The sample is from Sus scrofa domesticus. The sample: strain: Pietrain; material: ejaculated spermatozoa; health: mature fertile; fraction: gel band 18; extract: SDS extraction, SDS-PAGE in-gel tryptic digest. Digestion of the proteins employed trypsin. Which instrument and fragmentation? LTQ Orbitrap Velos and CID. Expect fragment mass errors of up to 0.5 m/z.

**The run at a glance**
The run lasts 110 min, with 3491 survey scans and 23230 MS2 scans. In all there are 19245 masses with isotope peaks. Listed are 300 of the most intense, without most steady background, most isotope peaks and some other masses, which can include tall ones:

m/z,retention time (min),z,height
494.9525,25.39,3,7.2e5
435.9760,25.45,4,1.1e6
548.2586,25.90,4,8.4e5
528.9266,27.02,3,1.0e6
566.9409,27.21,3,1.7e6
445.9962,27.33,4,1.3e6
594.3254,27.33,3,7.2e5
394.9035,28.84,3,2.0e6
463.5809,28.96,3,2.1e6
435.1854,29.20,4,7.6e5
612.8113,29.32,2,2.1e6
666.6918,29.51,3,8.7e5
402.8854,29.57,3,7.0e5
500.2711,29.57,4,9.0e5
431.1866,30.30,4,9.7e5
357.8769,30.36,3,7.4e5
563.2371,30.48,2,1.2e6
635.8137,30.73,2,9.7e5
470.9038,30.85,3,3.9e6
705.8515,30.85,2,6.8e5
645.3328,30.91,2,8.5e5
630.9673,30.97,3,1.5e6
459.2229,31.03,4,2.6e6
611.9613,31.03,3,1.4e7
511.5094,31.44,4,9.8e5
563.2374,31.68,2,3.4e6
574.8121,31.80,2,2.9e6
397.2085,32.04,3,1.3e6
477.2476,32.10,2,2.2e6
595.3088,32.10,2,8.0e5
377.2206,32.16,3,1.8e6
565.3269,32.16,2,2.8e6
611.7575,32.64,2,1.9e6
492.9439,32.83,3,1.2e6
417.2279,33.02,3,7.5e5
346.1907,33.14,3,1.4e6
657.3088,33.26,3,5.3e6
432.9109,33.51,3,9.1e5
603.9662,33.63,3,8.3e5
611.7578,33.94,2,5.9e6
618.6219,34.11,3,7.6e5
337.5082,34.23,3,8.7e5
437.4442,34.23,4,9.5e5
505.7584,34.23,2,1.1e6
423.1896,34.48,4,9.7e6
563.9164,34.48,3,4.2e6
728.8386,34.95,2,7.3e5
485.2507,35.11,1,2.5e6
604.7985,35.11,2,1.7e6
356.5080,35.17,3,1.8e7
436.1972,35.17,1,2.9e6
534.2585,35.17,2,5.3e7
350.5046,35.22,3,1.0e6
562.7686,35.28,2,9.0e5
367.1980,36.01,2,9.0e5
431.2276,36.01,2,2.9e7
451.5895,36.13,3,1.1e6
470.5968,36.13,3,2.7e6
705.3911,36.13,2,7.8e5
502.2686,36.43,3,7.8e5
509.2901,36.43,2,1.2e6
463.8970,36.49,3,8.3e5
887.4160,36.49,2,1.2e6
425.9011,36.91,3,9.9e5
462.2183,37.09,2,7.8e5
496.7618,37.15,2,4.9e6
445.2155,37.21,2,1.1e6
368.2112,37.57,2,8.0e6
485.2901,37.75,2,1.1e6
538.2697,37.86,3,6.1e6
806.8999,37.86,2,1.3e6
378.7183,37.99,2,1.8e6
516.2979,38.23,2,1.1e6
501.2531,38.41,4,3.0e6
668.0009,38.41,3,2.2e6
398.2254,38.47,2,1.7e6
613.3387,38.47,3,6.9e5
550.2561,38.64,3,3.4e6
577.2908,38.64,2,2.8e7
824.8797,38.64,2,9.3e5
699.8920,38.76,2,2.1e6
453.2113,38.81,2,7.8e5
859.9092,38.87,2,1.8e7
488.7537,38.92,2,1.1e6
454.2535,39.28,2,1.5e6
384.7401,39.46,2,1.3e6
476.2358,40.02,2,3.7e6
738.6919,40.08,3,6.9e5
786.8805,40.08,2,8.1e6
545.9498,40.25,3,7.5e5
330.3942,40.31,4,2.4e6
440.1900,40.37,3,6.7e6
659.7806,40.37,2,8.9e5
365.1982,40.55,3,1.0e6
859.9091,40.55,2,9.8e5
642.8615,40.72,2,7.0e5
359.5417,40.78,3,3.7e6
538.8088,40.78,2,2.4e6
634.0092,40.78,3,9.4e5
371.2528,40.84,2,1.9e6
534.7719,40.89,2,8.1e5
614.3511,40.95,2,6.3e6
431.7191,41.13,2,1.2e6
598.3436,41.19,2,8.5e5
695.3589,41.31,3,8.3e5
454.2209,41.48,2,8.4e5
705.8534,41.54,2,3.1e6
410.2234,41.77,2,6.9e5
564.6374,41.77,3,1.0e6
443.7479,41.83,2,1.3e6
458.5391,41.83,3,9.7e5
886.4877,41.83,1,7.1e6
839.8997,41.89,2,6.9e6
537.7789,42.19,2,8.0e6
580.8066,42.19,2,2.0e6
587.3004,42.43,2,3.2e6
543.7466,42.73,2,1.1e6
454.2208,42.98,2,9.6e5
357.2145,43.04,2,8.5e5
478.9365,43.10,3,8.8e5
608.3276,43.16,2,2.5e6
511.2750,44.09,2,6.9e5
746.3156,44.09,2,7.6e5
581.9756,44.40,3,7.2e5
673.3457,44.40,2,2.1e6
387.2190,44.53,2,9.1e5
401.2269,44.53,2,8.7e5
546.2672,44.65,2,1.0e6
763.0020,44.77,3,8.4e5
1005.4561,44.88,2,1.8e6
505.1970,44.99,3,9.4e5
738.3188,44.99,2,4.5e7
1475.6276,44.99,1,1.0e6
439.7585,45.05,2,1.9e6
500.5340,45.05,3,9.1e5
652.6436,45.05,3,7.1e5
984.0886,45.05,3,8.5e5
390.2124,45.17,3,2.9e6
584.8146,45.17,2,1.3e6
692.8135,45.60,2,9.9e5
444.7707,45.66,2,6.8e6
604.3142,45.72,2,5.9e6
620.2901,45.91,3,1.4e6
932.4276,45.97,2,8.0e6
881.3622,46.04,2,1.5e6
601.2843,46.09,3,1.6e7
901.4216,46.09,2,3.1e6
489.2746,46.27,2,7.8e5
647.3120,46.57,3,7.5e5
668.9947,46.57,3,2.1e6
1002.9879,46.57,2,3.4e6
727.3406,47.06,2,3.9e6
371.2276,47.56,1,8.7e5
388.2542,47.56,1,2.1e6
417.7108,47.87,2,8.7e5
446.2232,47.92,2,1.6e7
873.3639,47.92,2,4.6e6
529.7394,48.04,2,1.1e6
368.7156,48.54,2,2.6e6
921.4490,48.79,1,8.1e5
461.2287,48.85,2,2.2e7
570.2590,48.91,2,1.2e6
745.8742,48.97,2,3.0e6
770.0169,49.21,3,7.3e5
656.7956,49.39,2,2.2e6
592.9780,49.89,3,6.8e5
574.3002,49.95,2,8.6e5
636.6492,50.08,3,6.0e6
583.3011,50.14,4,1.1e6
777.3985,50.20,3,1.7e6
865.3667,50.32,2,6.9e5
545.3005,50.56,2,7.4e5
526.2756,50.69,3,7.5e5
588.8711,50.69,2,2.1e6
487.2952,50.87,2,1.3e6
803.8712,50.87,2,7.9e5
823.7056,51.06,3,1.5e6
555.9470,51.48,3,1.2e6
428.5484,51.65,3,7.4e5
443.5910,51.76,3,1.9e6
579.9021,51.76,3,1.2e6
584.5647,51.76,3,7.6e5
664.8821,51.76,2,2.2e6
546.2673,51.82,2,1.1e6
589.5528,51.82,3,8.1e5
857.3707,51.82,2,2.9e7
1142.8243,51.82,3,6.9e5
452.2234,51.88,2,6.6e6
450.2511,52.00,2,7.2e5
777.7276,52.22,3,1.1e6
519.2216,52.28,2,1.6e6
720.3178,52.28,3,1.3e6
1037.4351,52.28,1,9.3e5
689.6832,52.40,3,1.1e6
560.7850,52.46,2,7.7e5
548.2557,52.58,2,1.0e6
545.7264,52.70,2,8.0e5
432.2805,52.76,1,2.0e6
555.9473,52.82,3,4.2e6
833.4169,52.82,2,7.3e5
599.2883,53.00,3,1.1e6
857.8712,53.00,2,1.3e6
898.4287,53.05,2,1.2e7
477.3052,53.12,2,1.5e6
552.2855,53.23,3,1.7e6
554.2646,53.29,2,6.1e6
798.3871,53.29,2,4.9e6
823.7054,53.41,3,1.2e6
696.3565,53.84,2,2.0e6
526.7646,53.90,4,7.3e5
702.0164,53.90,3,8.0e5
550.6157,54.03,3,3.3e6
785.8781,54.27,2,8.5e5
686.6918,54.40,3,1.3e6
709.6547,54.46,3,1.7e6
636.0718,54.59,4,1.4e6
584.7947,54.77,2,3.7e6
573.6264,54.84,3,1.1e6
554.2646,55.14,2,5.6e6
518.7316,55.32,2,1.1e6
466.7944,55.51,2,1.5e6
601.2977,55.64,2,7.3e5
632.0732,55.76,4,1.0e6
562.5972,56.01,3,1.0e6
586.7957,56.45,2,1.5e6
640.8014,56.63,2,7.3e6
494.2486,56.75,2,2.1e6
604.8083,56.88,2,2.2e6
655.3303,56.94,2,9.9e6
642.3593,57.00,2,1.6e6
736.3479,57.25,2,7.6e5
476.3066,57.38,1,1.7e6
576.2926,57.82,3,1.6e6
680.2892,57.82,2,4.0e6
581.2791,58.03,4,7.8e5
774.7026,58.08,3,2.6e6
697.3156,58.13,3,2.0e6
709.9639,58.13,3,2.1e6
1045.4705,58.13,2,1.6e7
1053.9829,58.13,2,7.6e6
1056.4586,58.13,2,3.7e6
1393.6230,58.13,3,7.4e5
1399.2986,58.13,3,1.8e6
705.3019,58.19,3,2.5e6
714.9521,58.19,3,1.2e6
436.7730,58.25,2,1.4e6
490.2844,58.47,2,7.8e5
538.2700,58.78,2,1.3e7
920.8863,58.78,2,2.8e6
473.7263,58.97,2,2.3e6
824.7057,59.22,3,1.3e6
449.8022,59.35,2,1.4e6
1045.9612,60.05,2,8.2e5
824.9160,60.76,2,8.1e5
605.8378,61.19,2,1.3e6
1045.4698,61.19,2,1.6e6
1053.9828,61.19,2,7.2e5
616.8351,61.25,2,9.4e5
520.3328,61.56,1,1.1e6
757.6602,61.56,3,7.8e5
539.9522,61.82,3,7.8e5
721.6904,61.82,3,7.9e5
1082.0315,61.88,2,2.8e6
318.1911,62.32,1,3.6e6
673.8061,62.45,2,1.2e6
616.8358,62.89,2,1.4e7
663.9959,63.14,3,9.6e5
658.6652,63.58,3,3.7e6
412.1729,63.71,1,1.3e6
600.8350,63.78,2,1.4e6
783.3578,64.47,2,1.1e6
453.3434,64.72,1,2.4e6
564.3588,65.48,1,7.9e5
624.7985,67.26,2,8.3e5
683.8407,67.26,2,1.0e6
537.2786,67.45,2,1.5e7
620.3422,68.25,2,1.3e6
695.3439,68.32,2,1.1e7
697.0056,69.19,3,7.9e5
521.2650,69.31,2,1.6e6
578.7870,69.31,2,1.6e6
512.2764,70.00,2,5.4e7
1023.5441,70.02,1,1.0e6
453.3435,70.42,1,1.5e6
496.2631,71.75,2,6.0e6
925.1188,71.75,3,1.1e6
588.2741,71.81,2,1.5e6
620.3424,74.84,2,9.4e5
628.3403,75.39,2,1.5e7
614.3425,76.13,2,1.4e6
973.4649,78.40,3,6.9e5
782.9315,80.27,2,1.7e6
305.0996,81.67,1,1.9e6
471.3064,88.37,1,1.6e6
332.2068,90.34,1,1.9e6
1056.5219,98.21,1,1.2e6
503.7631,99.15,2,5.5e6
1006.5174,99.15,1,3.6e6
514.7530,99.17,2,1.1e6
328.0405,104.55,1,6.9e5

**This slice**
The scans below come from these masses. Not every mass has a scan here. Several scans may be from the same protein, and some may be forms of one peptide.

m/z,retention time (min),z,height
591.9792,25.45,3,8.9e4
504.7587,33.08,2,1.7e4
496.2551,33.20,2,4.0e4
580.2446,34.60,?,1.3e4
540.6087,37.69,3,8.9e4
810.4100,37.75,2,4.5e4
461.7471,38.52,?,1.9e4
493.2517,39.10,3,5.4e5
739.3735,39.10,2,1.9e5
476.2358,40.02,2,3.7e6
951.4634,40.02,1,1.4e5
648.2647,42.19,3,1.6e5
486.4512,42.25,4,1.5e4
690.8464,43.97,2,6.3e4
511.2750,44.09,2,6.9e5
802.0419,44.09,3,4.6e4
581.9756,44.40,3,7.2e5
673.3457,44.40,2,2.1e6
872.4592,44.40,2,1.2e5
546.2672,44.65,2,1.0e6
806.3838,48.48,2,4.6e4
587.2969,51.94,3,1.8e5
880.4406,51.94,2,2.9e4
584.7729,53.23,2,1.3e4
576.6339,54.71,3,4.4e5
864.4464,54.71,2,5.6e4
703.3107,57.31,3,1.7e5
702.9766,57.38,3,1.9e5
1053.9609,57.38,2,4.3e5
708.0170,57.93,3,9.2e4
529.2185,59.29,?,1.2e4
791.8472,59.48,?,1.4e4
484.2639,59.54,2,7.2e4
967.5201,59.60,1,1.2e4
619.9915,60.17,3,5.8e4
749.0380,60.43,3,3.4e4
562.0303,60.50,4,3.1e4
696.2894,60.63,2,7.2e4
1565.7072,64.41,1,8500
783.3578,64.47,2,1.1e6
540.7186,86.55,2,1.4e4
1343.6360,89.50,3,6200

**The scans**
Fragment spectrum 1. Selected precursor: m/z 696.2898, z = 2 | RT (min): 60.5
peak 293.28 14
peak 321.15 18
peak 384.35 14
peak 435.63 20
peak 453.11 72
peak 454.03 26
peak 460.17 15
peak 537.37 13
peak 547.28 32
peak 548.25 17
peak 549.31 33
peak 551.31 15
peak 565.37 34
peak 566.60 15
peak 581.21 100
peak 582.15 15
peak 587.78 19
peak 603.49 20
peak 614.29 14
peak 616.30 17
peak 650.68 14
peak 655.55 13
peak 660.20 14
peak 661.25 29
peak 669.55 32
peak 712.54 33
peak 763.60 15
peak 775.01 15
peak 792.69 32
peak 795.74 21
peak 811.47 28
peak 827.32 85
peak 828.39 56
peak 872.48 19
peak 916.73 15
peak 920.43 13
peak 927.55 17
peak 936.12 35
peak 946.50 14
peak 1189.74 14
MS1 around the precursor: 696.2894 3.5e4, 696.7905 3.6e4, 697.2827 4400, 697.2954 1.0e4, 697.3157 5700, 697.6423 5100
Top candidate: SNSLYFVQC(+57.02)C(+57.02)N
ID confidence: 99%
Protein: UPAR/Ly6 domain-containing protein (A0A8D2C2K2)
Peak identities:
mz,ion
293.28,y2
453.11,y3
581.21,y4
827.32,y6
565.37,b5
712.54,b6
811.47,b7
384.35,b4-H2O
547.28,b5-H2O
454.03,y3+i
582.15,y4+i
828.39,y6+i

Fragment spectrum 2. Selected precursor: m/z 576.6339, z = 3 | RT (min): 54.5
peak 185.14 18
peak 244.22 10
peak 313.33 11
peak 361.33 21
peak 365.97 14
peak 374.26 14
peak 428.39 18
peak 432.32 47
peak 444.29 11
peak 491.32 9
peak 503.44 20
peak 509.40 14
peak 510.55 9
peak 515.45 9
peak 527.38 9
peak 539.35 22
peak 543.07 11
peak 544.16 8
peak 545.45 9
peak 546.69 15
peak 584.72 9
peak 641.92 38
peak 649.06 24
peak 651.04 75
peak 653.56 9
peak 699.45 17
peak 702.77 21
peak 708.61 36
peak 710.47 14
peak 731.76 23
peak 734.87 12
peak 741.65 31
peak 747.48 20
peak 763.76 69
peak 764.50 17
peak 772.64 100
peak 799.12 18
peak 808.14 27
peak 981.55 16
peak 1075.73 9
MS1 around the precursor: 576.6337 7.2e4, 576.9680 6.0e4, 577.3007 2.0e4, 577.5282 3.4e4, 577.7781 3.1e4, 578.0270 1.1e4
Top candidate: IAQDPKGLGTWEAWR
ID confidence: 99%
Protein: Sperm acrosome membrane-associated protein 3 (SPACA3, A0A8D0NQ40)
Peak identities:
mz,ion
361.33,y2
432.32,y3
747.48,y5
374.26,y5^2
1075.73,y9
651.04,y11^2
708.61,y12^2
772.64,y13^2
515.45,y13^3
808.14,y14^2
539.35,y14^3
185.14,b2
313.33,b3
428.39,b4
653.56,b6
710.47,b7
981.55,b10
491.32,b10^2
584.72,b11^2
649.06,b12^2
641.92,y11-H2O^2
699.45,y12-H2O^2
799.12,y14-H2O^2

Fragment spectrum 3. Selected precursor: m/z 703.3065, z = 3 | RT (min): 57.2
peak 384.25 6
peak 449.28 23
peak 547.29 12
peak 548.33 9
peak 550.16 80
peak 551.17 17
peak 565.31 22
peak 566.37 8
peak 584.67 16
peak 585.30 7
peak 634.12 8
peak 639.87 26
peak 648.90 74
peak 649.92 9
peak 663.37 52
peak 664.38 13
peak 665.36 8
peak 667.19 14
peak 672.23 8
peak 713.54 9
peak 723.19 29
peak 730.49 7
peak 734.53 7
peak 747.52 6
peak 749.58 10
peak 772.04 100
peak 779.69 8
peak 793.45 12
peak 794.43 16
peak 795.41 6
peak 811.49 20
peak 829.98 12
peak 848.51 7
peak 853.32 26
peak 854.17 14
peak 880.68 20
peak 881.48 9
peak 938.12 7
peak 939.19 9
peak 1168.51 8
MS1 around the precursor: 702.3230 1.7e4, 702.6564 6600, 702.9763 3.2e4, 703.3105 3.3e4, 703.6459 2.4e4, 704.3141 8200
Top candidate: SNSLYFVQC(+57.02)C(+57.02)NAITC(+57.02)NR selected as M+1
ID confidence: 65%
Also possible: SNSLYFVQ(+0.98)C(+57.02)C(+57.02)NAITC(+57.02)NR (15%); SN(+0.98)SLYFVQC(+57.02)C(+57.02)NAITC(+57.02)NR (5%); anything else (15%)
Protein: UPAR/Ly6 domain-containing protein (A0A8D2C2K2)
Peak identities under the best match:
mz,ion
449.28,y3
663.37,y5
734.53,y6
848.51,y7
1168.51,y9
584.67,y9^2
648.90,y10^2
772.04,y12^2
853.32,y13^2
565.31,b5
811.49,b7
723.19,b12^2
779.69,b13^2
829.98,b14^2
639.87,y10-H2O^2
384.25,b4-H2O
547.29,b5-H2O
793.45,b7-H2O
794.43,b7-NH3
550.16,y4 or b9^2
566.37,b5+i
664.38,y5+i
795.41,b7-NH3+i

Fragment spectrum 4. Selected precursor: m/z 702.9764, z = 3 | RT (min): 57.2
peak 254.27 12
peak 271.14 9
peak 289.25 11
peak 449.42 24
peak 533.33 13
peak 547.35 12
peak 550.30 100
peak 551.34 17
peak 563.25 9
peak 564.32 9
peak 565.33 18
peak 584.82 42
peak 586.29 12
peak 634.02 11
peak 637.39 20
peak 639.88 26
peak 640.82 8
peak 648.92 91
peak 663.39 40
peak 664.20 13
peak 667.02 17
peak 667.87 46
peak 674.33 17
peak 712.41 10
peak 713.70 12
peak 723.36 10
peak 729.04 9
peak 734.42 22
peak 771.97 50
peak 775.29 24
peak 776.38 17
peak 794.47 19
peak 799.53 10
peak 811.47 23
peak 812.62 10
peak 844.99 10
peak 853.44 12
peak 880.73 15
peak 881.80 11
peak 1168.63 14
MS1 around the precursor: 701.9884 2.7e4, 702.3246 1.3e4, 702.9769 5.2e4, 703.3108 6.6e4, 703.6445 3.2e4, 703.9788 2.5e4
Compared with scan 1, this peptide measures about 715.34 Da heavier. The peaks in common include that scan's b5, b6 and b7. Shifted by that mass: scan 1's y3 to 1168.63 (y9 here).
Top candidate: SNSLYFVQC(+57.02)C(+57.02)NAITC(+57.02)NR
ID confidence: 99%
Protein: UPAR/Ly6 domain-containing protein (A0A8D2C2K2)
Peak identities:
mz,ion
289.25,y2
550.30,y4
663.39,y5
734.42,y6
1168.63,y9
584.82,y9^2
648.92,y10^2
771.97,y12^2
853.44,y13^2
565.33,b5
712.41,b6
811.47,b7
533.33,y4-NH3
639.88,y10-H2O^2
547.35,b5-H2O
794.47,b7-NH3
271.14,b3-H2O or y2-H2O
551.34,y4+i
664.20,y5+i
812.62,b7+i

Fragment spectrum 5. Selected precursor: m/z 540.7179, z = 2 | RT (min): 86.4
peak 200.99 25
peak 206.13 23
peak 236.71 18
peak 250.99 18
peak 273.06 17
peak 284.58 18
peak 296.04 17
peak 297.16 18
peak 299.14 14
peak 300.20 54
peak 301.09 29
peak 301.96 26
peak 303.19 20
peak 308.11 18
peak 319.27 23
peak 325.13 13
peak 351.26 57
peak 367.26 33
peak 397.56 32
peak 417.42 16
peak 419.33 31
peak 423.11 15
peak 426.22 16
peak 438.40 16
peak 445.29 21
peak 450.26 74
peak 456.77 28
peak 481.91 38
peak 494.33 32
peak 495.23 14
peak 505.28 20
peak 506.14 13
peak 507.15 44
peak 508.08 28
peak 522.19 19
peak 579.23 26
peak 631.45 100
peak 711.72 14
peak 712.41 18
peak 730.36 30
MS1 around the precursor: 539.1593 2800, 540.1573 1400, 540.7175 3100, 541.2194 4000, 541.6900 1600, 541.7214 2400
Top candidate: DLTDWVDGC(+57.02)
ID confidence: 30%
Also possible: anything else (70%)
Protein: Sperm acrosome membrane-associated protein 3 (SPACA3, A0A8D0NQ40), if the peptide is right
Peak identities:
mz,ion
351.26,y3
450.26,y4
445.29,b4
631.45,b5
730.36,b6
712.41,b6-H2O

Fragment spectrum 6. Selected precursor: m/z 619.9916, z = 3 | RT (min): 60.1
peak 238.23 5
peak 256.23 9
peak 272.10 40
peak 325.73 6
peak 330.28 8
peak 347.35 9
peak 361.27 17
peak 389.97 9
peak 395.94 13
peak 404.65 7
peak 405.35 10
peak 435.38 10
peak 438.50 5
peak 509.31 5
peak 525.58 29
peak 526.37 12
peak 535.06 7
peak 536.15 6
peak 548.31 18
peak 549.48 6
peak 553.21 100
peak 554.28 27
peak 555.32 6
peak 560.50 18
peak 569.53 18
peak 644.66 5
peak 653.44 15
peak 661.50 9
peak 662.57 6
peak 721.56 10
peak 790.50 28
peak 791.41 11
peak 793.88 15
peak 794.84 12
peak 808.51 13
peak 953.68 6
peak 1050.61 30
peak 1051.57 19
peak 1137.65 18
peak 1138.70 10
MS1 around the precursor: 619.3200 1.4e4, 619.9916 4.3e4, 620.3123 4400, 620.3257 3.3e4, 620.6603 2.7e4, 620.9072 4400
Top candidate: RDSGHPASPYEIIFLR
ID confidence: 99%
Protein: Major seminal plasma glycoprotein PSP-I (P35495)
Peak identities:
mz,ion
435.38,y3
548.31,y4
661.50,y5
790.50,y6
953.68,y7
1050.61,y8
1137.65,y9
569.53,y9^2
653.44,y11^2
793.88,y14^2
272.10,b2
553.21,b5
325.73,b6^2
361.27,b7^2
808.51,b8
404.65,b8^2
560.50,y9-H2O^2
395.94,y6^2 or b8-H2O^2
721.56,b7 or y12^2
549.48,y4+i
554.28,b5+i
791.41,y6+i
1051.57,y8+i
1138.70,y9+i

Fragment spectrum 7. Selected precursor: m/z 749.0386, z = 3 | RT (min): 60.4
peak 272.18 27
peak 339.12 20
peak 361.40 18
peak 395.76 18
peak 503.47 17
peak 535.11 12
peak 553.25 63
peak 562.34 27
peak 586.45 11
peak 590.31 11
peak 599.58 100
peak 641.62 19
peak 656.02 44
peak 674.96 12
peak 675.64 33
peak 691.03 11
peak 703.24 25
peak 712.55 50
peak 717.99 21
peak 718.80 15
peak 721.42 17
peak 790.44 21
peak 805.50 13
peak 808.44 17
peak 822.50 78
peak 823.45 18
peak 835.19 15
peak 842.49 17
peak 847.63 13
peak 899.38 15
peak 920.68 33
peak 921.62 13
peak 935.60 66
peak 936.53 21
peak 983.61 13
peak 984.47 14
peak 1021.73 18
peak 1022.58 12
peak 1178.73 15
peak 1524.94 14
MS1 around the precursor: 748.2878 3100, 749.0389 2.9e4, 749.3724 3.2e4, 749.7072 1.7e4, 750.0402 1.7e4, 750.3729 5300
Against scan 6, the neutral mass is about 387.14 Da heavier. The peaks in common include that scan's b2, b5, b7^2 and b8. Shifted by that mass: that scan's y3 to 822.50 (y7 here), y4 to 935.60 (y8 here), y9 to 1524.94 (y13 here).
Top candidate: RDSGHPASPYEIIFLRDSQG
ID confidence: 99%
Protein: Major seminal plasma glycoprotein PSP-I (P35495)
Peak identities:
mz,ion
562.34,y5
822.50,y7
935.60,y8
1524.94,y13
272.18,b2
553.25,b5
721.42,b7
361.40,b7^2
808.44,b8
535.11,b10^2
599.58,b11^2
656.02,b12^2
712.55,b13^2
842.49,b15^2
920.68,b16^2
1021.73,b18^2
805.50,y7-NH3
790.44,b8-H2O
590.31,b11-H2O^2
675.64,y6 or b18-H2O^3
823.45,y7+i
936.53,y8+i

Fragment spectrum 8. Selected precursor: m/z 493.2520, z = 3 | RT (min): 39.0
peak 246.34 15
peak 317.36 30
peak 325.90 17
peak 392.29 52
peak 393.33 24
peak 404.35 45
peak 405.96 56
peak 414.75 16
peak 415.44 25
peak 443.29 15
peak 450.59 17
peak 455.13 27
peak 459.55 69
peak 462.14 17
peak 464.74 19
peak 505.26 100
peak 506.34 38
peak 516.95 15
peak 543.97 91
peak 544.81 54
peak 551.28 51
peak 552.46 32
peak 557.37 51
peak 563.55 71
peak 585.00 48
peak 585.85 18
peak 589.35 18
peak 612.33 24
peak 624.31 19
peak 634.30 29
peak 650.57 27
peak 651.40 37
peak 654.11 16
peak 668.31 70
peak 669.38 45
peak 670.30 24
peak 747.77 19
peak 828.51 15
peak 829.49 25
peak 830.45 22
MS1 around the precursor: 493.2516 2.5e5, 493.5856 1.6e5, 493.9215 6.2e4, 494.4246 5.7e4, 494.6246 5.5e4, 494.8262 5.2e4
Top candidate: RPPTVVC(+57.02)YIC(+57.02)GR
ID confidence: 99%
Protein: C2HC/C3H-type domain-containing protein (A0A8D1IDI5)
Peak identities:
mz,ion
392.29,y3
505.26,y4
668.31,y5
828.51,y6
414.75,y6^2
551.28,b5
650.57,b6
325.90,b6^2
405.96,b7^2
543.97,b9^2
506.34,y4+i

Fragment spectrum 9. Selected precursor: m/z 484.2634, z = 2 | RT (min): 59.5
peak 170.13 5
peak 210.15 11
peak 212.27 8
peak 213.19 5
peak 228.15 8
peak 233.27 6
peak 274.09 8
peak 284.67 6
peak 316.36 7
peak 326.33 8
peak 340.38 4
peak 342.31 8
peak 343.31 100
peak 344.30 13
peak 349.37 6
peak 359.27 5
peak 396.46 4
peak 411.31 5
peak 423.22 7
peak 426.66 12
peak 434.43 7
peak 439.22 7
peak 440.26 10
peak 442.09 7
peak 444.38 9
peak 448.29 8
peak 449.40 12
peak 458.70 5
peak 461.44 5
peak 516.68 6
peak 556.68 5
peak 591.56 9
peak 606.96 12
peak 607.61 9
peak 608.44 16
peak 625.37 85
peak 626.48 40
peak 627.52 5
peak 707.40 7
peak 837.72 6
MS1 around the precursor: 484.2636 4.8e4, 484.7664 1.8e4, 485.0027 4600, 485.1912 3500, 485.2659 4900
Top candidate: NLNPSVPNL
ID confidence: 99%
Protein: Sperm acrosome membrane-associated protein 3 (SPACA3, A0A8D0NQ40)
Peak identities:
mz,ion
343.31,y3
228.15,b2
342.31,b3
439.22,b4
625.37,b6
326.33,y3-NH3
210.15,b2-H2O
411.31,a4
608.44,y6-H2O or b6-NH3

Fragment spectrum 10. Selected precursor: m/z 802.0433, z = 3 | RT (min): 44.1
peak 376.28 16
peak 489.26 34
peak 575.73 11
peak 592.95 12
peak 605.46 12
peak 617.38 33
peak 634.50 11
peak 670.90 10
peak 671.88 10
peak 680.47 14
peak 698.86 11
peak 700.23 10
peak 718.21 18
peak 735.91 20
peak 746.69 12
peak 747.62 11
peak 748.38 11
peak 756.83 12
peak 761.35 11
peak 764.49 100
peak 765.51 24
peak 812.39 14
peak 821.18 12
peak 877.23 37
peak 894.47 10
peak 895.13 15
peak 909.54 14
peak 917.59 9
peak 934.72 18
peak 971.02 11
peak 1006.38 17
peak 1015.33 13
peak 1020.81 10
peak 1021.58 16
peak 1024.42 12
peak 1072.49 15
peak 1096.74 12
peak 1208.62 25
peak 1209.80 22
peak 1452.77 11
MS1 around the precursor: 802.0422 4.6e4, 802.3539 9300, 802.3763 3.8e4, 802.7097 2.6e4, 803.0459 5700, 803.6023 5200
Top candidate: NTAAVDHEADGSTNSGIFQINSR
ID confidence: 90%
Protein: Sperm acrosome membrane-associated protein 3 (SPACA3, A0A8D0NQ40)
Peak identities:
mz,ion
376.28,y3
489.26,y4
617.38,y5
764.49,y6
1021.58,y9
748.38,y14^2
909.54,b9
1024.42,b10
735.91,b15^2
821.18,b17^2
894.47,b18^2
575.73,b12-H2O^2
1015.33,b20^2 or y19-H2O^2
765.51,y6+i

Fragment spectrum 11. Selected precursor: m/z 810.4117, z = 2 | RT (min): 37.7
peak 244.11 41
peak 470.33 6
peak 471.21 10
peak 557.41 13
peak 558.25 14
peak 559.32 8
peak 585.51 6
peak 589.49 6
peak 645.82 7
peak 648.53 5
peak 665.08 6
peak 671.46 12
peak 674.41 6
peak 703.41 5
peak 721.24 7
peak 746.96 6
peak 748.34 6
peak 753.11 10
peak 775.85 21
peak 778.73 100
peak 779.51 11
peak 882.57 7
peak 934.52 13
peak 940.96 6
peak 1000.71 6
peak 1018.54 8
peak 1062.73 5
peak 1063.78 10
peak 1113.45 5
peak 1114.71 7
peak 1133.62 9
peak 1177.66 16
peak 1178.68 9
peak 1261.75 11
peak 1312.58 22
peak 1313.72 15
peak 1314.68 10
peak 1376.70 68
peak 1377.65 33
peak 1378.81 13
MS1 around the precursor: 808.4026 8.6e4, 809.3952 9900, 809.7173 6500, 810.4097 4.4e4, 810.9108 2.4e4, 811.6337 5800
Top candidate: DTIIC(+57.02)AM(+15.99)KIAQDPK
ID confidence: 99%
Protein: Sperm acrosome membrane-associated protein 3 (SPACA3, A0A8D0NQ40)
Peak identities:
mz,ion
244.11,y2
558.25,y5
671.46,y6
1177.66,y10
589.49,y10^2
645.82,y11^2
753.11,y13^2
674.41,b6
1062.73,b9
1133.62,b10
1261.75,b11
1376.70,b12
470.33,y4-NH3
585.51,b5-H2O
1178.68,y10+i
1377.65,b12+i

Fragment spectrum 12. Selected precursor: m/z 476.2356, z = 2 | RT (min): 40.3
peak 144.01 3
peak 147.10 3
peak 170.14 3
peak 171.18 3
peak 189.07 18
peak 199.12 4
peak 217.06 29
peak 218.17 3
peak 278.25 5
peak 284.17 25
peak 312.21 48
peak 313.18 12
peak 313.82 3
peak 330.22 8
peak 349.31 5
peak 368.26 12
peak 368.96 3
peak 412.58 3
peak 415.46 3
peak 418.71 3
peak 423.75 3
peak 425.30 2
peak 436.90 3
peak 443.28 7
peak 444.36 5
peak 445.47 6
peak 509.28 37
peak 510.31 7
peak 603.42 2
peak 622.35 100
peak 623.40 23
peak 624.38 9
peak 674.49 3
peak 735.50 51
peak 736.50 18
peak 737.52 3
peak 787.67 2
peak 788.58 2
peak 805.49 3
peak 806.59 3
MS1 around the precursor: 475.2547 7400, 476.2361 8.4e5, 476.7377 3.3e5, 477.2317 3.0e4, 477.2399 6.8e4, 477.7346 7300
Top candidate: DTIIC(+57.02)AMK
ID confidence: 99%
Protein: Sperm acrosome membrane-associated protein 3 (SPACA3, A0A8D0NQ40)
Peak identities:
mz,ion
147.10,y1
278.25,y2
349.31,y3
509.28,y4
622.35,y5
735.50,y6
368.26,y6^2
217.06,b2
330.22,b3
443.28,b4
603.42,b5
674.49,b6
805.49,b7
199.12,b2-H2O
425.30,b4-H2O
189.07,a2
510.31,y4+i
623.40,y5+i
736.50,y6+i

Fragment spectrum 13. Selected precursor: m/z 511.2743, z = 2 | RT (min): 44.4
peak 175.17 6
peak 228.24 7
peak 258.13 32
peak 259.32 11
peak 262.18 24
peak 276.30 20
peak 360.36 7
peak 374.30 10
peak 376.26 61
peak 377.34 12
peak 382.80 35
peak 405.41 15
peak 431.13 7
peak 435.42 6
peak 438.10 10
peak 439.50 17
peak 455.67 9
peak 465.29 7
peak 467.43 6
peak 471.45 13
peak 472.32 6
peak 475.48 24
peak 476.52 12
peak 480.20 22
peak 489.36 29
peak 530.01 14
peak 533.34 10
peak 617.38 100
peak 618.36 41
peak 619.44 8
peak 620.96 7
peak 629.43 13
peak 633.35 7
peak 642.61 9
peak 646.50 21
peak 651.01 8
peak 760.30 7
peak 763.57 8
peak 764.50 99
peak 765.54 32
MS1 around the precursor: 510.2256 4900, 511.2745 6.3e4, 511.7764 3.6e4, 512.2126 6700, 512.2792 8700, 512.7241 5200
Against scan 10, the neutral mass is about 1382.57 Da lighter. The two peak together, so the shorter may have broken off the longer in the ion source. The peaks in common include that scan's y3, y4, y5 and y6.
Top candidate: SGIFQINSR
ID confidence: 99%
Protein: Sperm acrosome membrane-associated protein 3 (SPACA3, A0A8D0NQ40)
Peak identities:
mz,ion
175.17,y1
262.18,y2
376.26,y3
489.36,y4
617.38,y5
764.50,y6
382.80,y6^2
439.50,y7^2
258.13,b3
405.41,b4
533.34,b5
646.50,b6
629.43,b6-NH3
377.34,y3+i
618.36,y5+i
765.54,y6+i

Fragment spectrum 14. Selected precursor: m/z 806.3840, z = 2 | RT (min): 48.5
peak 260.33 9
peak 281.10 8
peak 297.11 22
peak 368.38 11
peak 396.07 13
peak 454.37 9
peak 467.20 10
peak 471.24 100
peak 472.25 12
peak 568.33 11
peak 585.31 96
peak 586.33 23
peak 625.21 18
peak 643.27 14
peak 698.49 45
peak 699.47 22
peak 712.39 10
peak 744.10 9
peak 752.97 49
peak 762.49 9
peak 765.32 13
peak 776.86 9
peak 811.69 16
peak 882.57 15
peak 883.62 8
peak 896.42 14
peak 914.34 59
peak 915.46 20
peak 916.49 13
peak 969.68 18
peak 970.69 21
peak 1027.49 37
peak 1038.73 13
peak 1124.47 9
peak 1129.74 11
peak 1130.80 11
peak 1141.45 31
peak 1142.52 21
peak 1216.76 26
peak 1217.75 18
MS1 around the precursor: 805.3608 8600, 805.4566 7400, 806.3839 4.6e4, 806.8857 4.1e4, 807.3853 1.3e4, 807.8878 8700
Top candidate: QM(+15.99)YC(+57.02)SDLLNPNLK
ID confidence: 70%
Also possible: anything else (30%)
Protein: Sperm acrosome membrane-associated protein 3 (SPACA3, A0A8D0NQ40), if the peptide is right
Peak identities:
mz,ion
260.33,y2
471.24,y4
585.31,y5
698.49,y6
914.34,b7
1027.49,b8
1141.45,b9
568.33,y5-NH3
896.42,b7-H2O
1124.47,b9-NH3
472.25,y4+i
586.33,y5+i
699.47,y6+i
915.46,b7+i
1142.52,b9+i

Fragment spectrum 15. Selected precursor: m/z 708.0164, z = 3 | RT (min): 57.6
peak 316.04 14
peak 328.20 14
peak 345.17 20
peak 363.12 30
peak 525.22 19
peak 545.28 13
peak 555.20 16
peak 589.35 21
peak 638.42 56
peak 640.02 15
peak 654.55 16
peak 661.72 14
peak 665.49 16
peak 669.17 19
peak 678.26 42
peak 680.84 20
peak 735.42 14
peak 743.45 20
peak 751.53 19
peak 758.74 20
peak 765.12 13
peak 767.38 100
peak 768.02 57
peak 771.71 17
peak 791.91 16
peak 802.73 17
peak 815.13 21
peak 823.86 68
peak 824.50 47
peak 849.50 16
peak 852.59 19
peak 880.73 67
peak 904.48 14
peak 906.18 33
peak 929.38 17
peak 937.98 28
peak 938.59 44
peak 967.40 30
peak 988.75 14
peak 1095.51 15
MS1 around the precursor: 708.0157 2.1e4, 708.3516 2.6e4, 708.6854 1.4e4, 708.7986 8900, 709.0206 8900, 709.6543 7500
Top candidate: C(+57.02)SDLLNPNLKDTIIC(+57.02)AM(+15.99)K
ID confidence: 99%
Protein: Sperm acrosome membrane-associated protein 3 (SPACA3, A0A8D0NQ40)
Peak identities:
mz,ion
525.22,y4
638.42,y5
751.53,y6
852.59,y7
967.40,y8
1095.51,y9
767.38,y13^2
823.86,y14^2
880.73,y15^2
937.98,y16^2
363.12,b3
589.35,b5
988.75,b17^2
815.13,y14-H2O^2
345.17,b3-H2O
906.18,b16-H2O^2

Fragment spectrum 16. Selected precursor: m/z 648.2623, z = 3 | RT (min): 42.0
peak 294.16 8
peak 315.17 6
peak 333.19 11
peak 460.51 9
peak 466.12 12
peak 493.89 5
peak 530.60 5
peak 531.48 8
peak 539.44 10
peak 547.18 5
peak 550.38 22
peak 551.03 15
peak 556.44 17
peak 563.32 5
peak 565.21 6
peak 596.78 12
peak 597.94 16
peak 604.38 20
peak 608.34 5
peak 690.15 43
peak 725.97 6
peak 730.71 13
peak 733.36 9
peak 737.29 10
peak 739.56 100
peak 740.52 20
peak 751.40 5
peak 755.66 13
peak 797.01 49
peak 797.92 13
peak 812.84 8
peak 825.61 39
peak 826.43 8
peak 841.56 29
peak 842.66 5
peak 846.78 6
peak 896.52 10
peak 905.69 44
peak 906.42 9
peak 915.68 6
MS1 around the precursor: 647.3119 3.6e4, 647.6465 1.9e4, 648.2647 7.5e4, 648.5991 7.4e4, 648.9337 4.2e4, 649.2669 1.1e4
Top candidate: HHC(+57.02)QGKDLTDWVDGC(+57.02)D
ID confidence: 99%
Protein: Sperm acrosome membrane-associated protein 3 (SPACA3, A0A8D0NQ40)
Peak identities:
mz,ion
294.16,y2
466.12,y4
565.21,y5
751.40,y6
563.32,b4
539.44,b9^2
596.78,b10^2
690.15,b11^2
460.51,b11^3
739.56,b12^2
797.01,b13^2
825.61,b14^2
905.69,b15^2
547.18,y5-H2O
733.36,y6-H2O
896.52,b15-H2O^2

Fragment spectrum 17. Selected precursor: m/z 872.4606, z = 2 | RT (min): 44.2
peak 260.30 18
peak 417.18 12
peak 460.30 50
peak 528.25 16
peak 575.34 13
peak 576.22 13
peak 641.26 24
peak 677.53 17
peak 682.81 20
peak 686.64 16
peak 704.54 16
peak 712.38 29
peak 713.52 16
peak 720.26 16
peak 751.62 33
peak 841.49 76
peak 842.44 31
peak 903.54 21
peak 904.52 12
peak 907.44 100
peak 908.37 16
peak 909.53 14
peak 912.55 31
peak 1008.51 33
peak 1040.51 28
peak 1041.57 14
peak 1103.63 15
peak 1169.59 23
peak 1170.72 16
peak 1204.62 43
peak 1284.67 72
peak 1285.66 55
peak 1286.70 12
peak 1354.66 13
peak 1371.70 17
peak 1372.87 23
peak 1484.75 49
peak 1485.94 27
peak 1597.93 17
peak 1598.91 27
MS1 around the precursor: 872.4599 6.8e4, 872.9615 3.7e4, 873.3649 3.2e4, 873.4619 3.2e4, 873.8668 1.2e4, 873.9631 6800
Top candidate: IERELAEAQEDSILK
ID confidence: 99%
Protein: ATP synthase F(0) complex subunit e, mitochondrial (ATP5ME, Q9MYT8)
Peak identities:
mz,ion
260.30,y2
460.30,y4
575.34,y5
704.54,y6
903.54,y8
1103.63,y10
751.62,y13^2
528.25,b4
641.26,b5
712.38,b6
841.49,b7
912.55,b8
1040.51,b9
1169.59,b10
1284.67,b11
1371.70,b12
686.64,b12^2
1484.75,b13
1597.93,b14
1354.66,b12-NH3
713.52,b6+i
842.44,b7+i
904.52,y8+i
1041.57,b9+i
1170.72,b10+i
1285.66,b11+i
1485.94,b13+i

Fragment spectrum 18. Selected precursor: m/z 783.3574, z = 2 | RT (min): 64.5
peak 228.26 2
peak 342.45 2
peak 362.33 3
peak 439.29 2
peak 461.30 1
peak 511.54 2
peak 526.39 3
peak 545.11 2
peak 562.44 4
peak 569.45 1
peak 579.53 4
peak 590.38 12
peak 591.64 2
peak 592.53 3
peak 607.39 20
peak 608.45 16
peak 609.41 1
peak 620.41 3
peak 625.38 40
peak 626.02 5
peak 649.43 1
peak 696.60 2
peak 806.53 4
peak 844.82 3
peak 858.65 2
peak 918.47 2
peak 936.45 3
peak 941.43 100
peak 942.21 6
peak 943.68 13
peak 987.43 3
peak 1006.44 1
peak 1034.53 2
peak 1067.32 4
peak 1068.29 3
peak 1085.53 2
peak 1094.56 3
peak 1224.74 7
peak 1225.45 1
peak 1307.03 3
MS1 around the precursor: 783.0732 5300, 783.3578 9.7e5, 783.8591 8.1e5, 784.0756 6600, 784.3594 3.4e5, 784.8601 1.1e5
Against scan 9, the neutral mass is about 598.19 Da heavier. The peaks in common include scan 9's b2 and b6. Shifted by that mass: that scan's y3 to 941.43 (y7 here).
Top candidate: NLNPSVPNLC(+57.02)QM(+15.99)Y
ID confidence: 90%
Also possible: NLNPSVP(+15.99)NLC(+57.02)QMY (5%)
The peaks do not settle the modification site.
Protein: Sperm acrosome membrane-associated protein 3 (SPACA3, A0A8D0NQ40)
Peak identities under the best match:
mz,ion
941.43,y7
1224.74,y10
228.26,b2
526.39,b5
625.38,b6
607.39,b6-H2O

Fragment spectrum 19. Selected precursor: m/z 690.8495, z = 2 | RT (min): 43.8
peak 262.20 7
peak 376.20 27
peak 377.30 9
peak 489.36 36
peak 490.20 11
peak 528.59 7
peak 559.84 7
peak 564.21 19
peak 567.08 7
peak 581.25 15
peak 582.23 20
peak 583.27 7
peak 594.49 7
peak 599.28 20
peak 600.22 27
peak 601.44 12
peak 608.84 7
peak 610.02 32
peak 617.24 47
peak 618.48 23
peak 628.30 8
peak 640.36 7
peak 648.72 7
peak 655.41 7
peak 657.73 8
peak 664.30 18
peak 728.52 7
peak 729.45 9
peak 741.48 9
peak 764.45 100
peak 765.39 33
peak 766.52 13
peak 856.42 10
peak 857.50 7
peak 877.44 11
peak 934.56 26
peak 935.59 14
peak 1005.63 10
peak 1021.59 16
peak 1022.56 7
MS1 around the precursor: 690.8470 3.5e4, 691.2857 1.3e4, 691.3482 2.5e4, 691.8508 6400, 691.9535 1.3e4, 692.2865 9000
Against scan 13, the neutral mass is about 359.15 Da heavier. The peaks in common include scan 13's y2, y3, y4 and y6. Moved by the same mass: that scan's b6 to 1005.63 (b10 here).
Top candidate: GSTNSGIFQINSR
ID confidence: 99%
Protein: Sperm acrosome membrane-associated protein 3 (SPACA3, A0A8D0NQ40)
Peak identities:
mz,ion
262.20,y2
376.20,y3
489.36,y4
764.45,y6
877.44,y7
934.56,y8
1021.59,y9
1005.63,b10
610.02,y11-H2O^2
599.28,b7-H2O
617.24,b7 or y5
377.30,y3+i
490.20,y4+i
765.39,y6+i
935.59,y8+i
1022.56,y9+i

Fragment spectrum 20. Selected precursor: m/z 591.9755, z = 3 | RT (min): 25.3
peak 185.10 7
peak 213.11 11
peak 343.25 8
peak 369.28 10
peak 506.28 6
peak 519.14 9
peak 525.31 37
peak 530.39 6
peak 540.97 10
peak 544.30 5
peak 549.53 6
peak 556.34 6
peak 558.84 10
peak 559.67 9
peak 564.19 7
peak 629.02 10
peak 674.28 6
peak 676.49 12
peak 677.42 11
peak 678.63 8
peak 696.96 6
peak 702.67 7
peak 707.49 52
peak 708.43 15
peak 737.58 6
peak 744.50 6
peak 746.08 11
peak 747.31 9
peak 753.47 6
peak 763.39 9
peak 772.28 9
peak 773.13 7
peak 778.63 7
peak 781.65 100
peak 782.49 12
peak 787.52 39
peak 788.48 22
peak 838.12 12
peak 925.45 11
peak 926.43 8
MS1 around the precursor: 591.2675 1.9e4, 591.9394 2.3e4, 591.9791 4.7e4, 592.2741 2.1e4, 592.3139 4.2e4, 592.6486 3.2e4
Top candidate: VLASGKPAESSAVAETEK
ID confidence: 90%
Protein: NADH dehydrogenase [ubiquinone] 1 alpha subcomplex subunit 7 (NDUFA7, A0A8W4F7N8)
Peak identities:
mz,ion
506.28,y4
676.49,y6
525.31,y10^2
702.67,y14^2
746.08,y15^2
781.65,y16^2
838.12,y17^2
213.11,b2
556.34,b6
707.49,b8-NH3
540.97,b12-H2O^2
185.10,a2
343.25,a4
708.43,b8-NH3+i

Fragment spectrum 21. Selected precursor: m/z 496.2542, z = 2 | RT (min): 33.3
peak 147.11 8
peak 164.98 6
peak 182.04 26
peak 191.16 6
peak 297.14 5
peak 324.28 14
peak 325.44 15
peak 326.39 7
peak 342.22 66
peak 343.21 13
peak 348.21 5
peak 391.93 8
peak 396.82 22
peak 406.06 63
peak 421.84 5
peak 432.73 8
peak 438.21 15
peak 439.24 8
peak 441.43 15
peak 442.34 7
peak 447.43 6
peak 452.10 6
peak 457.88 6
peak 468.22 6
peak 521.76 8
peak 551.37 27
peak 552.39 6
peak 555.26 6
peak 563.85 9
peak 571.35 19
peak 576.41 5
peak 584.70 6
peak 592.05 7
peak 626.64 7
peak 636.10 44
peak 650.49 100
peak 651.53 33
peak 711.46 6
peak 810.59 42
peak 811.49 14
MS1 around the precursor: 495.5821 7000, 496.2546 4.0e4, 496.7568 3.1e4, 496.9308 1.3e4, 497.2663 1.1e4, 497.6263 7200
Relative to scan 8, the neutral mass is about 486.24 Da lighter. The peaks in common include scan 8's b5, b6 and b7^2. Moved by the same mass: that scan's y5 to 182.04 (y1 here), y6 to 342.22 (y2 here).
Top candidate: RPPTVVC(+57.02)Y
ID confidence: 95%
Protein: C2HC/C3H-type domain-containing protein (A0A8D1IDI5)
Peak identities:
mz,ion
182.04,y1
342.22,y2
441.43,y3
551.37,b5
650.49,b6
810.59,b7
406.06,b7^2
324.28,y2-H2O
552.39,b5+i
651.53,b6+i
811.49,b7+i

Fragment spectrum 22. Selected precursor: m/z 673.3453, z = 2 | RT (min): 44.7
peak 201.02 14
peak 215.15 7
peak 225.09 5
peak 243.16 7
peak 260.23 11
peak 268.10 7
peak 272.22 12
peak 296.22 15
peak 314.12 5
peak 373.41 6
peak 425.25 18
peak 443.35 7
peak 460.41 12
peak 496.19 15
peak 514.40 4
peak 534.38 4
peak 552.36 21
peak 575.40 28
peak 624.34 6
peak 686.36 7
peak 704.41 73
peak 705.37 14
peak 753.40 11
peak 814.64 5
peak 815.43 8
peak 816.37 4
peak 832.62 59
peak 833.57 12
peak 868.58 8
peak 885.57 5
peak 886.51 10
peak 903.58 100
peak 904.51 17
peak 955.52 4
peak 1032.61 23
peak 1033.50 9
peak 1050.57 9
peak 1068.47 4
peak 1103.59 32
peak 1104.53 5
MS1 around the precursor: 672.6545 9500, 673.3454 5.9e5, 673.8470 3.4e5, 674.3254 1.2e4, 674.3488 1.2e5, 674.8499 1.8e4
Relative to scan 17, this peptide measures about 398.23 Da lighter. The peaks in common include that scan's y2, y4, y5, y6, y8 and y10. Shifted by that mass, divided by the ion's charge: that scan's b5 to 243.16 (b2 here), b6 to 314.12 (b3 here), b8 to 514.40 (b5 here), y13^2 to 552.36 (y10^2 here).
Top candidate: ELAEAQEDSILK
ID confidence: 99%
Protein: ATP synthase F(0) complex subunit e, mitochondrial (ATP5ME, Q9MYT8)
Peak identities:
mz,ion
260.23,y2
373.41,y3
460.41,y4
575.40,y5
704.41,y6
832.62,y7
903.58,y8
1032.61,y9
1103.59,y10
552.36,y10^2
243.16,b2
314.12,b3
514.40,b5
686.36,y6-H2O
814.64,y7-H2O
815.43,y7-NH3
885.57,y8-H2O
225.09,b2-H2O
296.22,b3-H2O
425.25,b4-H2O
496.19,b5-H2O
624.34,b6-H2O
753.40,b7-H2O
868.58,b8-H2O
955.52,b9-H2O
1068.47,b10-H2O
215.15,a2
886.51,b8 or y8-NH3
705.37,y6+i
816.37,y7-NH3+i
833.57,y7+i
904.51,y8+i
1033.50,y9+i
1104.53,y10+i

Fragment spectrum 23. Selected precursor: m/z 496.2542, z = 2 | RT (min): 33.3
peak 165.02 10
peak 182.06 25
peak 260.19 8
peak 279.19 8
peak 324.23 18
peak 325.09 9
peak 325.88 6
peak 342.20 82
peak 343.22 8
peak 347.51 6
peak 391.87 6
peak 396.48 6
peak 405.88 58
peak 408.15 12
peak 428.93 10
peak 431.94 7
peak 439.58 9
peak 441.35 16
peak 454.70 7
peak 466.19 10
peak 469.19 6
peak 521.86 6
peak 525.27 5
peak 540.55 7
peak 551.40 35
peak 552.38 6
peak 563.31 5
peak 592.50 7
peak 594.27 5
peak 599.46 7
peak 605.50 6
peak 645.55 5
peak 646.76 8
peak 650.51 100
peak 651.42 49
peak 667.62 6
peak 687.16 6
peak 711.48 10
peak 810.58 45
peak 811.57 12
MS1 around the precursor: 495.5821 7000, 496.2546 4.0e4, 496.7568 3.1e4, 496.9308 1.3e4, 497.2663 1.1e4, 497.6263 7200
The same precursor as scan 21 and at about the same time. The peaks in common include that scan's b5, b6, b7, b7^2, y1, y2 and y3.
Top candidate: RPPTVVC(+57.02)Y
ID confidence: 98%
Protein: C2HC/C3H-type domain-containing protein (A0A8D1IDI5)
Peak identities:
mz,ion
182.06,y1
342.20,y2
441.35,y3
551.40,b5
650.51,b6
810.58,b7
405.88,b7^2
324.23,y2-H2O
552.38,b5+i
651.42,b6+i
811.57,b7+i

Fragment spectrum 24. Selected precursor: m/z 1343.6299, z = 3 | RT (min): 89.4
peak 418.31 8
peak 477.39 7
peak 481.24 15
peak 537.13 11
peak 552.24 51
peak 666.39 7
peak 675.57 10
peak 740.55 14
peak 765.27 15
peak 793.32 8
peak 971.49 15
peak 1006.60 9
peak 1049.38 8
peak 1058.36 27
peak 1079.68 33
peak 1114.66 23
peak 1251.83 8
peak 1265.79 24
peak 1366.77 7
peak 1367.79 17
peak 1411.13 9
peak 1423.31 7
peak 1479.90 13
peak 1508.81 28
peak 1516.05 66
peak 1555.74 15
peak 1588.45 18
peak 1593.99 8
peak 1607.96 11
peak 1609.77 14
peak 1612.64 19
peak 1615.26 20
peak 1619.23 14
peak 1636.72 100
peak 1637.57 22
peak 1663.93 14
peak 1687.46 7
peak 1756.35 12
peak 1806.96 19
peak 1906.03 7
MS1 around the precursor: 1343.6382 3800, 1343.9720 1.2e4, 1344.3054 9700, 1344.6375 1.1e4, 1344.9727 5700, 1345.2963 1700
Top candidate: unidentified

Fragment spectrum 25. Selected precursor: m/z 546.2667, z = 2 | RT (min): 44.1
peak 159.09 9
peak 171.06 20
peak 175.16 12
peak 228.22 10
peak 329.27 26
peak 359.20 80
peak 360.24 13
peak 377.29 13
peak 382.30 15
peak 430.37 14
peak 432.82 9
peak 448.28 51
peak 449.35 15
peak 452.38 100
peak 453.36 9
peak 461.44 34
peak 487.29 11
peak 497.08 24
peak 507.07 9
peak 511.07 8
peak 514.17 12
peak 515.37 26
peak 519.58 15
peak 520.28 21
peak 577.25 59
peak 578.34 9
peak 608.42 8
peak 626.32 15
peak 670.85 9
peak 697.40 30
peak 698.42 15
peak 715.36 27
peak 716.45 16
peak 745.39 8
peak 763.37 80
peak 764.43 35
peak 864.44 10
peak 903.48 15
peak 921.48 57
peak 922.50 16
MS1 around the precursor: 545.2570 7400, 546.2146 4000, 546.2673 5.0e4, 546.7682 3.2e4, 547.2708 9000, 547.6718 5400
Top candidate: GLGTWEAW(+15.99)R
ID confidence: 90%
Protein: Sperm acrosome membrane-associated protein 3 (SPACA3, A0A8D0NQ40)
Peak identities:
mz,ion
175.16,y1
377.29,y2
448.28,y3
577.25,y4
763.37,y5
382.30,y5^2
864.44,y6
432.82,y6^2
921.48,y7
461.44,y7^2
171.06,b2
228.22,b3
329.27,b4
515.37,b5
715.36,b7
359.20,y2-H2O
745.39,y5-H2O
903.48,y7-H2O
452.38,y7-H2O^2
626.32,b6-H2O
697.40,b7-H2O
487.29,a5
159.09,Imm-W
449.35,y3+i
578.34,y4+i
698.42,b7-H2O+i
716.45,b7+i
764.43,y5+i
922.50,y7+i

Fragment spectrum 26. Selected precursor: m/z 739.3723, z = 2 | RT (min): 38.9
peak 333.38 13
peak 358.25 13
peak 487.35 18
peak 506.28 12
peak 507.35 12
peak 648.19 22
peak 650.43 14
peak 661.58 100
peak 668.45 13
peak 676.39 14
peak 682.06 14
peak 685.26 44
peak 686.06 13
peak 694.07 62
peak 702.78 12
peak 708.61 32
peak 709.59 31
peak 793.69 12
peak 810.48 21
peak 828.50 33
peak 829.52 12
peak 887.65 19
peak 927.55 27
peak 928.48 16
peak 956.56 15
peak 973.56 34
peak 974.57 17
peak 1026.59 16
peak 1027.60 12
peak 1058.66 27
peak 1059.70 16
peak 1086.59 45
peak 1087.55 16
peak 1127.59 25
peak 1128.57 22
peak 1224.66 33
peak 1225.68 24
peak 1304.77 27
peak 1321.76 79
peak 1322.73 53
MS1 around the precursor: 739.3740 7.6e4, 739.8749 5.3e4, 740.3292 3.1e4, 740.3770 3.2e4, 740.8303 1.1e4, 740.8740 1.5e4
Same neutral mass as scan 8, in a different charge state and at about the same time. The peaks in common include that scan's b6, y5 and y6.
Top candidate: RPPTVVC(+57.02)YIC(+57.02)GR
ID confidence: 99%
Protein: C2HC/C3H-type domain-containing protein (A0A8D1IDI5)
Peak identities:
mz,ion
668.45,y5
828.50,y6
927.55,y7
1026.59,y8
1127.59,y9
1224.66,y10
1321.76,y11
661.58,y11^2
650.43,b6
810.48,b7
973.56,b8
1086.59,b9
1304.77,y11-NH3
333.38,b3-H2O
956.56,b8-NH3
1058.66,a9
487.35,y4-H2O or b8^2
829.52,y6+i
928.48,y7+i
974.57,b8+i
1027.60,y8+i
1087.55,b9+i
1128.57,y9+i
1225.68,y10+i
1322.73,y11+i

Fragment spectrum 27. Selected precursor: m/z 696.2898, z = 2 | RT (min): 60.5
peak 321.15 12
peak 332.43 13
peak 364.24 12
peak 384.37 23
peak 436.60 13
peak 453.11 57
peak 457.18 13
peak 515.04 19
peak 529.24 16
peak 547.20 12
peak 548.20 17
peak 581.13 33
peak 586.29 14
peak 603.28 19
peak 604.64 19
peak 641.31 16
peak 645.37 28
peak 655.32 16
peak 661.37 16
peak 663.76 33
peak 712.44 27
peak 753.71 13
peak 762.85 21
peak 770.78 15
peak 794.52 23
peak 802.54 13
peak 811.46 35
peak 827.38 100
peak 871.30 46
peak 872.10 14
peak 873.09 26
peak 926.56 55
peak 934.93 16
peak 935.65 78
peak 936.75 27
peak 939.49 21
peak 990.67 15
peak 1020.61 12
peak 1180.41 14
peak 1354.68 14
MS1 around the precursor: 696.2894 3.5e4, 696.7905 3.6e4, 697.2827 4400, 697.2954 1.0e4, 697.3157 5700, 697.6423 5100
Same precursor as scan 1 and at about the same time. The peaks in common include scan 1's b6, b7, y3, y4 and y6.
Top candidate: SNSLYFVQC(+57.02)C(+57.02)N
ID confidence: 99%
Protein: UPAR/Ly6 domain-containing protein (A0A8D2C2K2)
Peak identities:
mz,ion
453.11,y3
581.13,y4
827.38,y6
712.44,b6
811.46,b7
939.49,b8
384.37,b4-H2O
547.20,b5-H2O
548.20,b5-NH3

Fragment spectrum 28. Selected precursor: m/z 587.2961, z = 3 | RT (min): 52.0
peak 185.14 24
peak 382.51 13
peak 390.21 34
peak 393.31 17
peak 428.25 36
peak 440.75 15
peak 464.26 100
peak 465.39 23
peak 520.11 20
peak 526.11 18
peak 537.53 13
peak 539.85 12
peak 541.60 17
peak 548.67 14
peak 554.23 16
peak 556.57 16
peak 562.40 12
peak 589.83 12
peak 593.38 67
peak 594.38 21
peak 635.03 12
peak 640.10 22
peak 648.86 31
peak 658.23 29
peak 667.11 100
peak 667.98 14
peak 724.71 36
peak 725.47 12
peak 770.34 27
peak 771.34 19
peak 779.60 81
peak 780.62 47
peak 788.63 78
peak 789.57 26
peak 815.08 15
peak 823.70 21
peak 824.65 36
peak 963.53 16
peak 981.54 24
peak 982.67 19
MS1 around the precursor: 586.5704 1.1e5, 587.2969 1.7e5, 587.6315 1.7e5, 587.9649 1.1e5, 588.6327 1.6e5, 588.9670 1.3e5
Against scan 2, the neutral mass is about 31.99 Da heavier. The peaks in common include scan 2's b2, b4, b10 and b12^2. Moved by the same mass, divided by the ion's charge: that scan's y2 to 393.31, y3 to 464.26, y5^2 to 390.21, y11^2 to 667.11, y12^2 to 724.71.
Top candidate: IAQDPKGLGTWEAW(+31.99)R
ID confidence: 85%
Also possible: anything else (15%)
Protein: Sperm acrosome membrane-associated protein 3 (SPACA3, A0A8D0NQ40)
Peak identities:
mz,ion
393.31,y2
464.26,y3
593.38,y4
390.21,y5^2
554.23,y9^2
667.11,y11^2
724.71,y12^2
788.63,y13^2
185.14,b2
428.25,b4
981.54,b10
648.86,b12^2
815.08,y14-H2O^2
963.53,b10-H2O
640.10,b12-H2O^2
440.75,b9^2 or y6^2
526.11,y8^2 or y13^3
779.60,y13-H2O^2 or y5
465.39,y3+i
594.38,y4+i

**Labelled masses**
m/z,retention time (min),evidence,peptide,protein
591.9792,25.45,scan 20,VLASGKPAESSAVAETEK,NDUFA7
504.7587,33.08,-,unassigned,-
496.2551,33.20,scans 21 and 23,RPPTVVC(+57.02)Y,C2HC/C3H-type domain-containing protein (A0A8D1IDI5)
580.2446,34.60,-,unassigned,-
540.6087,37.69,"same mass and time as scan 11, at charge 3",DTIIC(+57.02)AM(+15.99)KIAQDPK,SPACA3
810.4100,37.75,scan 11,DTIIC(+57.02)AM(+15.99)KIAQDPK,SPACA3
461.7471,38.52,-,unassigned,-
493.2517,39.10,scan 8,RPPTVVC(+57.02)YIC(+57.02)GR,C2HC/C3H-type domain-containing protein (A0A8D1IDI5)
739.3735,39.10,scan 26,RPPTVVC(+57.02)YIC(+57.02)GR,C2HC/C3H-type domain-containing protein (A0A8D1IDI5)
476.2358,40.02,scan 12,DTIIC(+57.02)AMK,SPACA3
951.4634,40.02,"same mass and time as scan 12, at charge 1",DTIIC(+57.02)AMK,SPACA3
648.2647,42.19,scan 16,HHC(+57.02)QGKDLTDWVDGC(+57.02)D,SPACA3
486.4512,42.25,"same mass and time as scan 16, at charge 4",HHC(+57.02)QGKDLTDWVDGC(+57.02)D,SPACA3
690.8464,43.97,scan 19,GSTNSGIFQINSR,SPACA3
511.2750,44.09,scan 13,SGIFQINSR,SPACA3
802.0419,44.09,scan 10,NTAAVDHEADGSTNSGIFQINSR,SPACA3
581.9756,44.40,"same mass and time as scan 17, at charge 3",IERELAEAQEDSILK,ATP5ME
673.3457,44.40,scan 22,ELAEAQEDSILK,ATP5ME
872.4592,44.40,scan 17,IERELAEAQEDSILK,ATP5ME
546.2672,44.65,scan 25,GLGTWEAW(+15.99)R,SPACA3
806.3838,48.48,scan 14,QM(+15.99)YC(+57.02)SDLLNPNLK (uncertain),"SPACA3, if the peptide is right"
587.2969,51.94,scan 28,IAQDPKGLGTWEAW(+31.99)R,SPACA3
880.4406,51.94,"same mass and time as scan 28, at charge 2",IAQDPKGLGTWEAW(+31.99)R,SPACA3
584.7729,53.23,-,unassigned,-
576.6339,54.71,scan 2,IAQDPKGLGTWEAWR,SPACA3
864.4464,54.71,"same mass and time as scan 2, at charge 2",IAQDPKGLGTWEAWR,SPACA3
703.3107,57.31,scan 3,SNSLYFVQC(+57.02)C(+57.02)NAITC(+57.02)NR selected as M+1 (modification uncertain),UPAR/Ly6 domain-containing protein (A0A8D2C2K2)
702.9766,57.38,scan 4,SNSLYFVQC(+57.02)C(+57.02)NAITC(+57.02)NR,UPAR/Ly6 domain-containing protein (A0A8D2C2K2)
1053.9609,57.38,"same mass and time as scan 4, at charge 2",SNSLYFVQC(+57.02)C(+57.02)NAITC(+57.02)NR,UPAR/Ly6 domain-containing protein (A0A8D2C2K2)
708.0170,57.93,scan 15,C(+57.02)SDLLNPNLKDTIIC(+57.02)AM(+15.99)K,SPACA3
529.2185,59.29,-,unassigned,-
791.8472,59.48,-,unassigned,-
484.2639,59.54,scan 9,NLNPSVPNL,SPACA3
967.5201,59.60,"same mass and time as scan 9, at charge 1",NLNPSVPNL,SPACA3
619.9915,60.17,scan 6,RDSGHPASPYEIIFLR,Major seminal plasma glycoprotein PSP-I (P35495)
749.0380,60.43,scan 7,RDSGHPASPYEIIFLRDSQG,Major seminal plasma glycoprotein PSP-I (P35495)
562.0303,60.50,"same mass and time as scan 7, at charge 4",RDSGHPASPYEIIFLRDSQG,Major seminal plasma glycoprotein PSP-I (P35495)
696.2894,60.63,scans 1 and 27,SNSLYFVQC(+57.02)C(+57.02)N,UPAR/Ly6 domain-containing protein (A0A8D2C2K2)
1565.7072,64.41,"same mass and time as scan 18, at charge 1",NLNPSVPNLC(+57.02)QM(+15.99)Y (site uncertain),SPACA3
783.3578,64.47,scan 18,NLNPSVPNLC(+57.02)QM(+15.99)Y (site uncertain),SPACA3
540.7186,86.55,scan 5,DLTDWVDGC(+57.02) (only a guess),"SPACA3, if the peptide is right"
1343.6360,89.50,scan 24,unassigned,-

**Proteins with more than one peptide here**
- Scans 1, 3, 4 and 27: 2 peptides of UPAR/Ly6 domain-containing protein (A0A8D2C2K2). These scans cover residues 93-109 of its 154 residues.
- Scans 2, 9, 10, 11, 12, 13, 15, 16, 18, 19, 25 and 28: 11 peptides of Sperm acrosome membrane-associated protein 3 (SPACA3, A0A8D0NQ40). These scans cover residues 74-96 and 101-162 of its 163 residues. Scans 5 and 14 may belong here too.
- Scans 6 and 7: 2 peptides of Major seminal plasma glycoprotein PSP-I (P35495). These scans cover residues 114-133 of its 133 residues.
- Scans 8, 21, 23 and 26: 2 peptides of C2HC/C3H-type domain-containing protein (A0A8D1IDI5). These scans cover residues 351-362 of its 461 residues.
- Scans 17 and 22: 2 peptides of ATP synthase F(0) complex subunit e, mitochondrial (ATP5ME, Q9MYT8). These scans cover residues 57-71 of its 71 residues.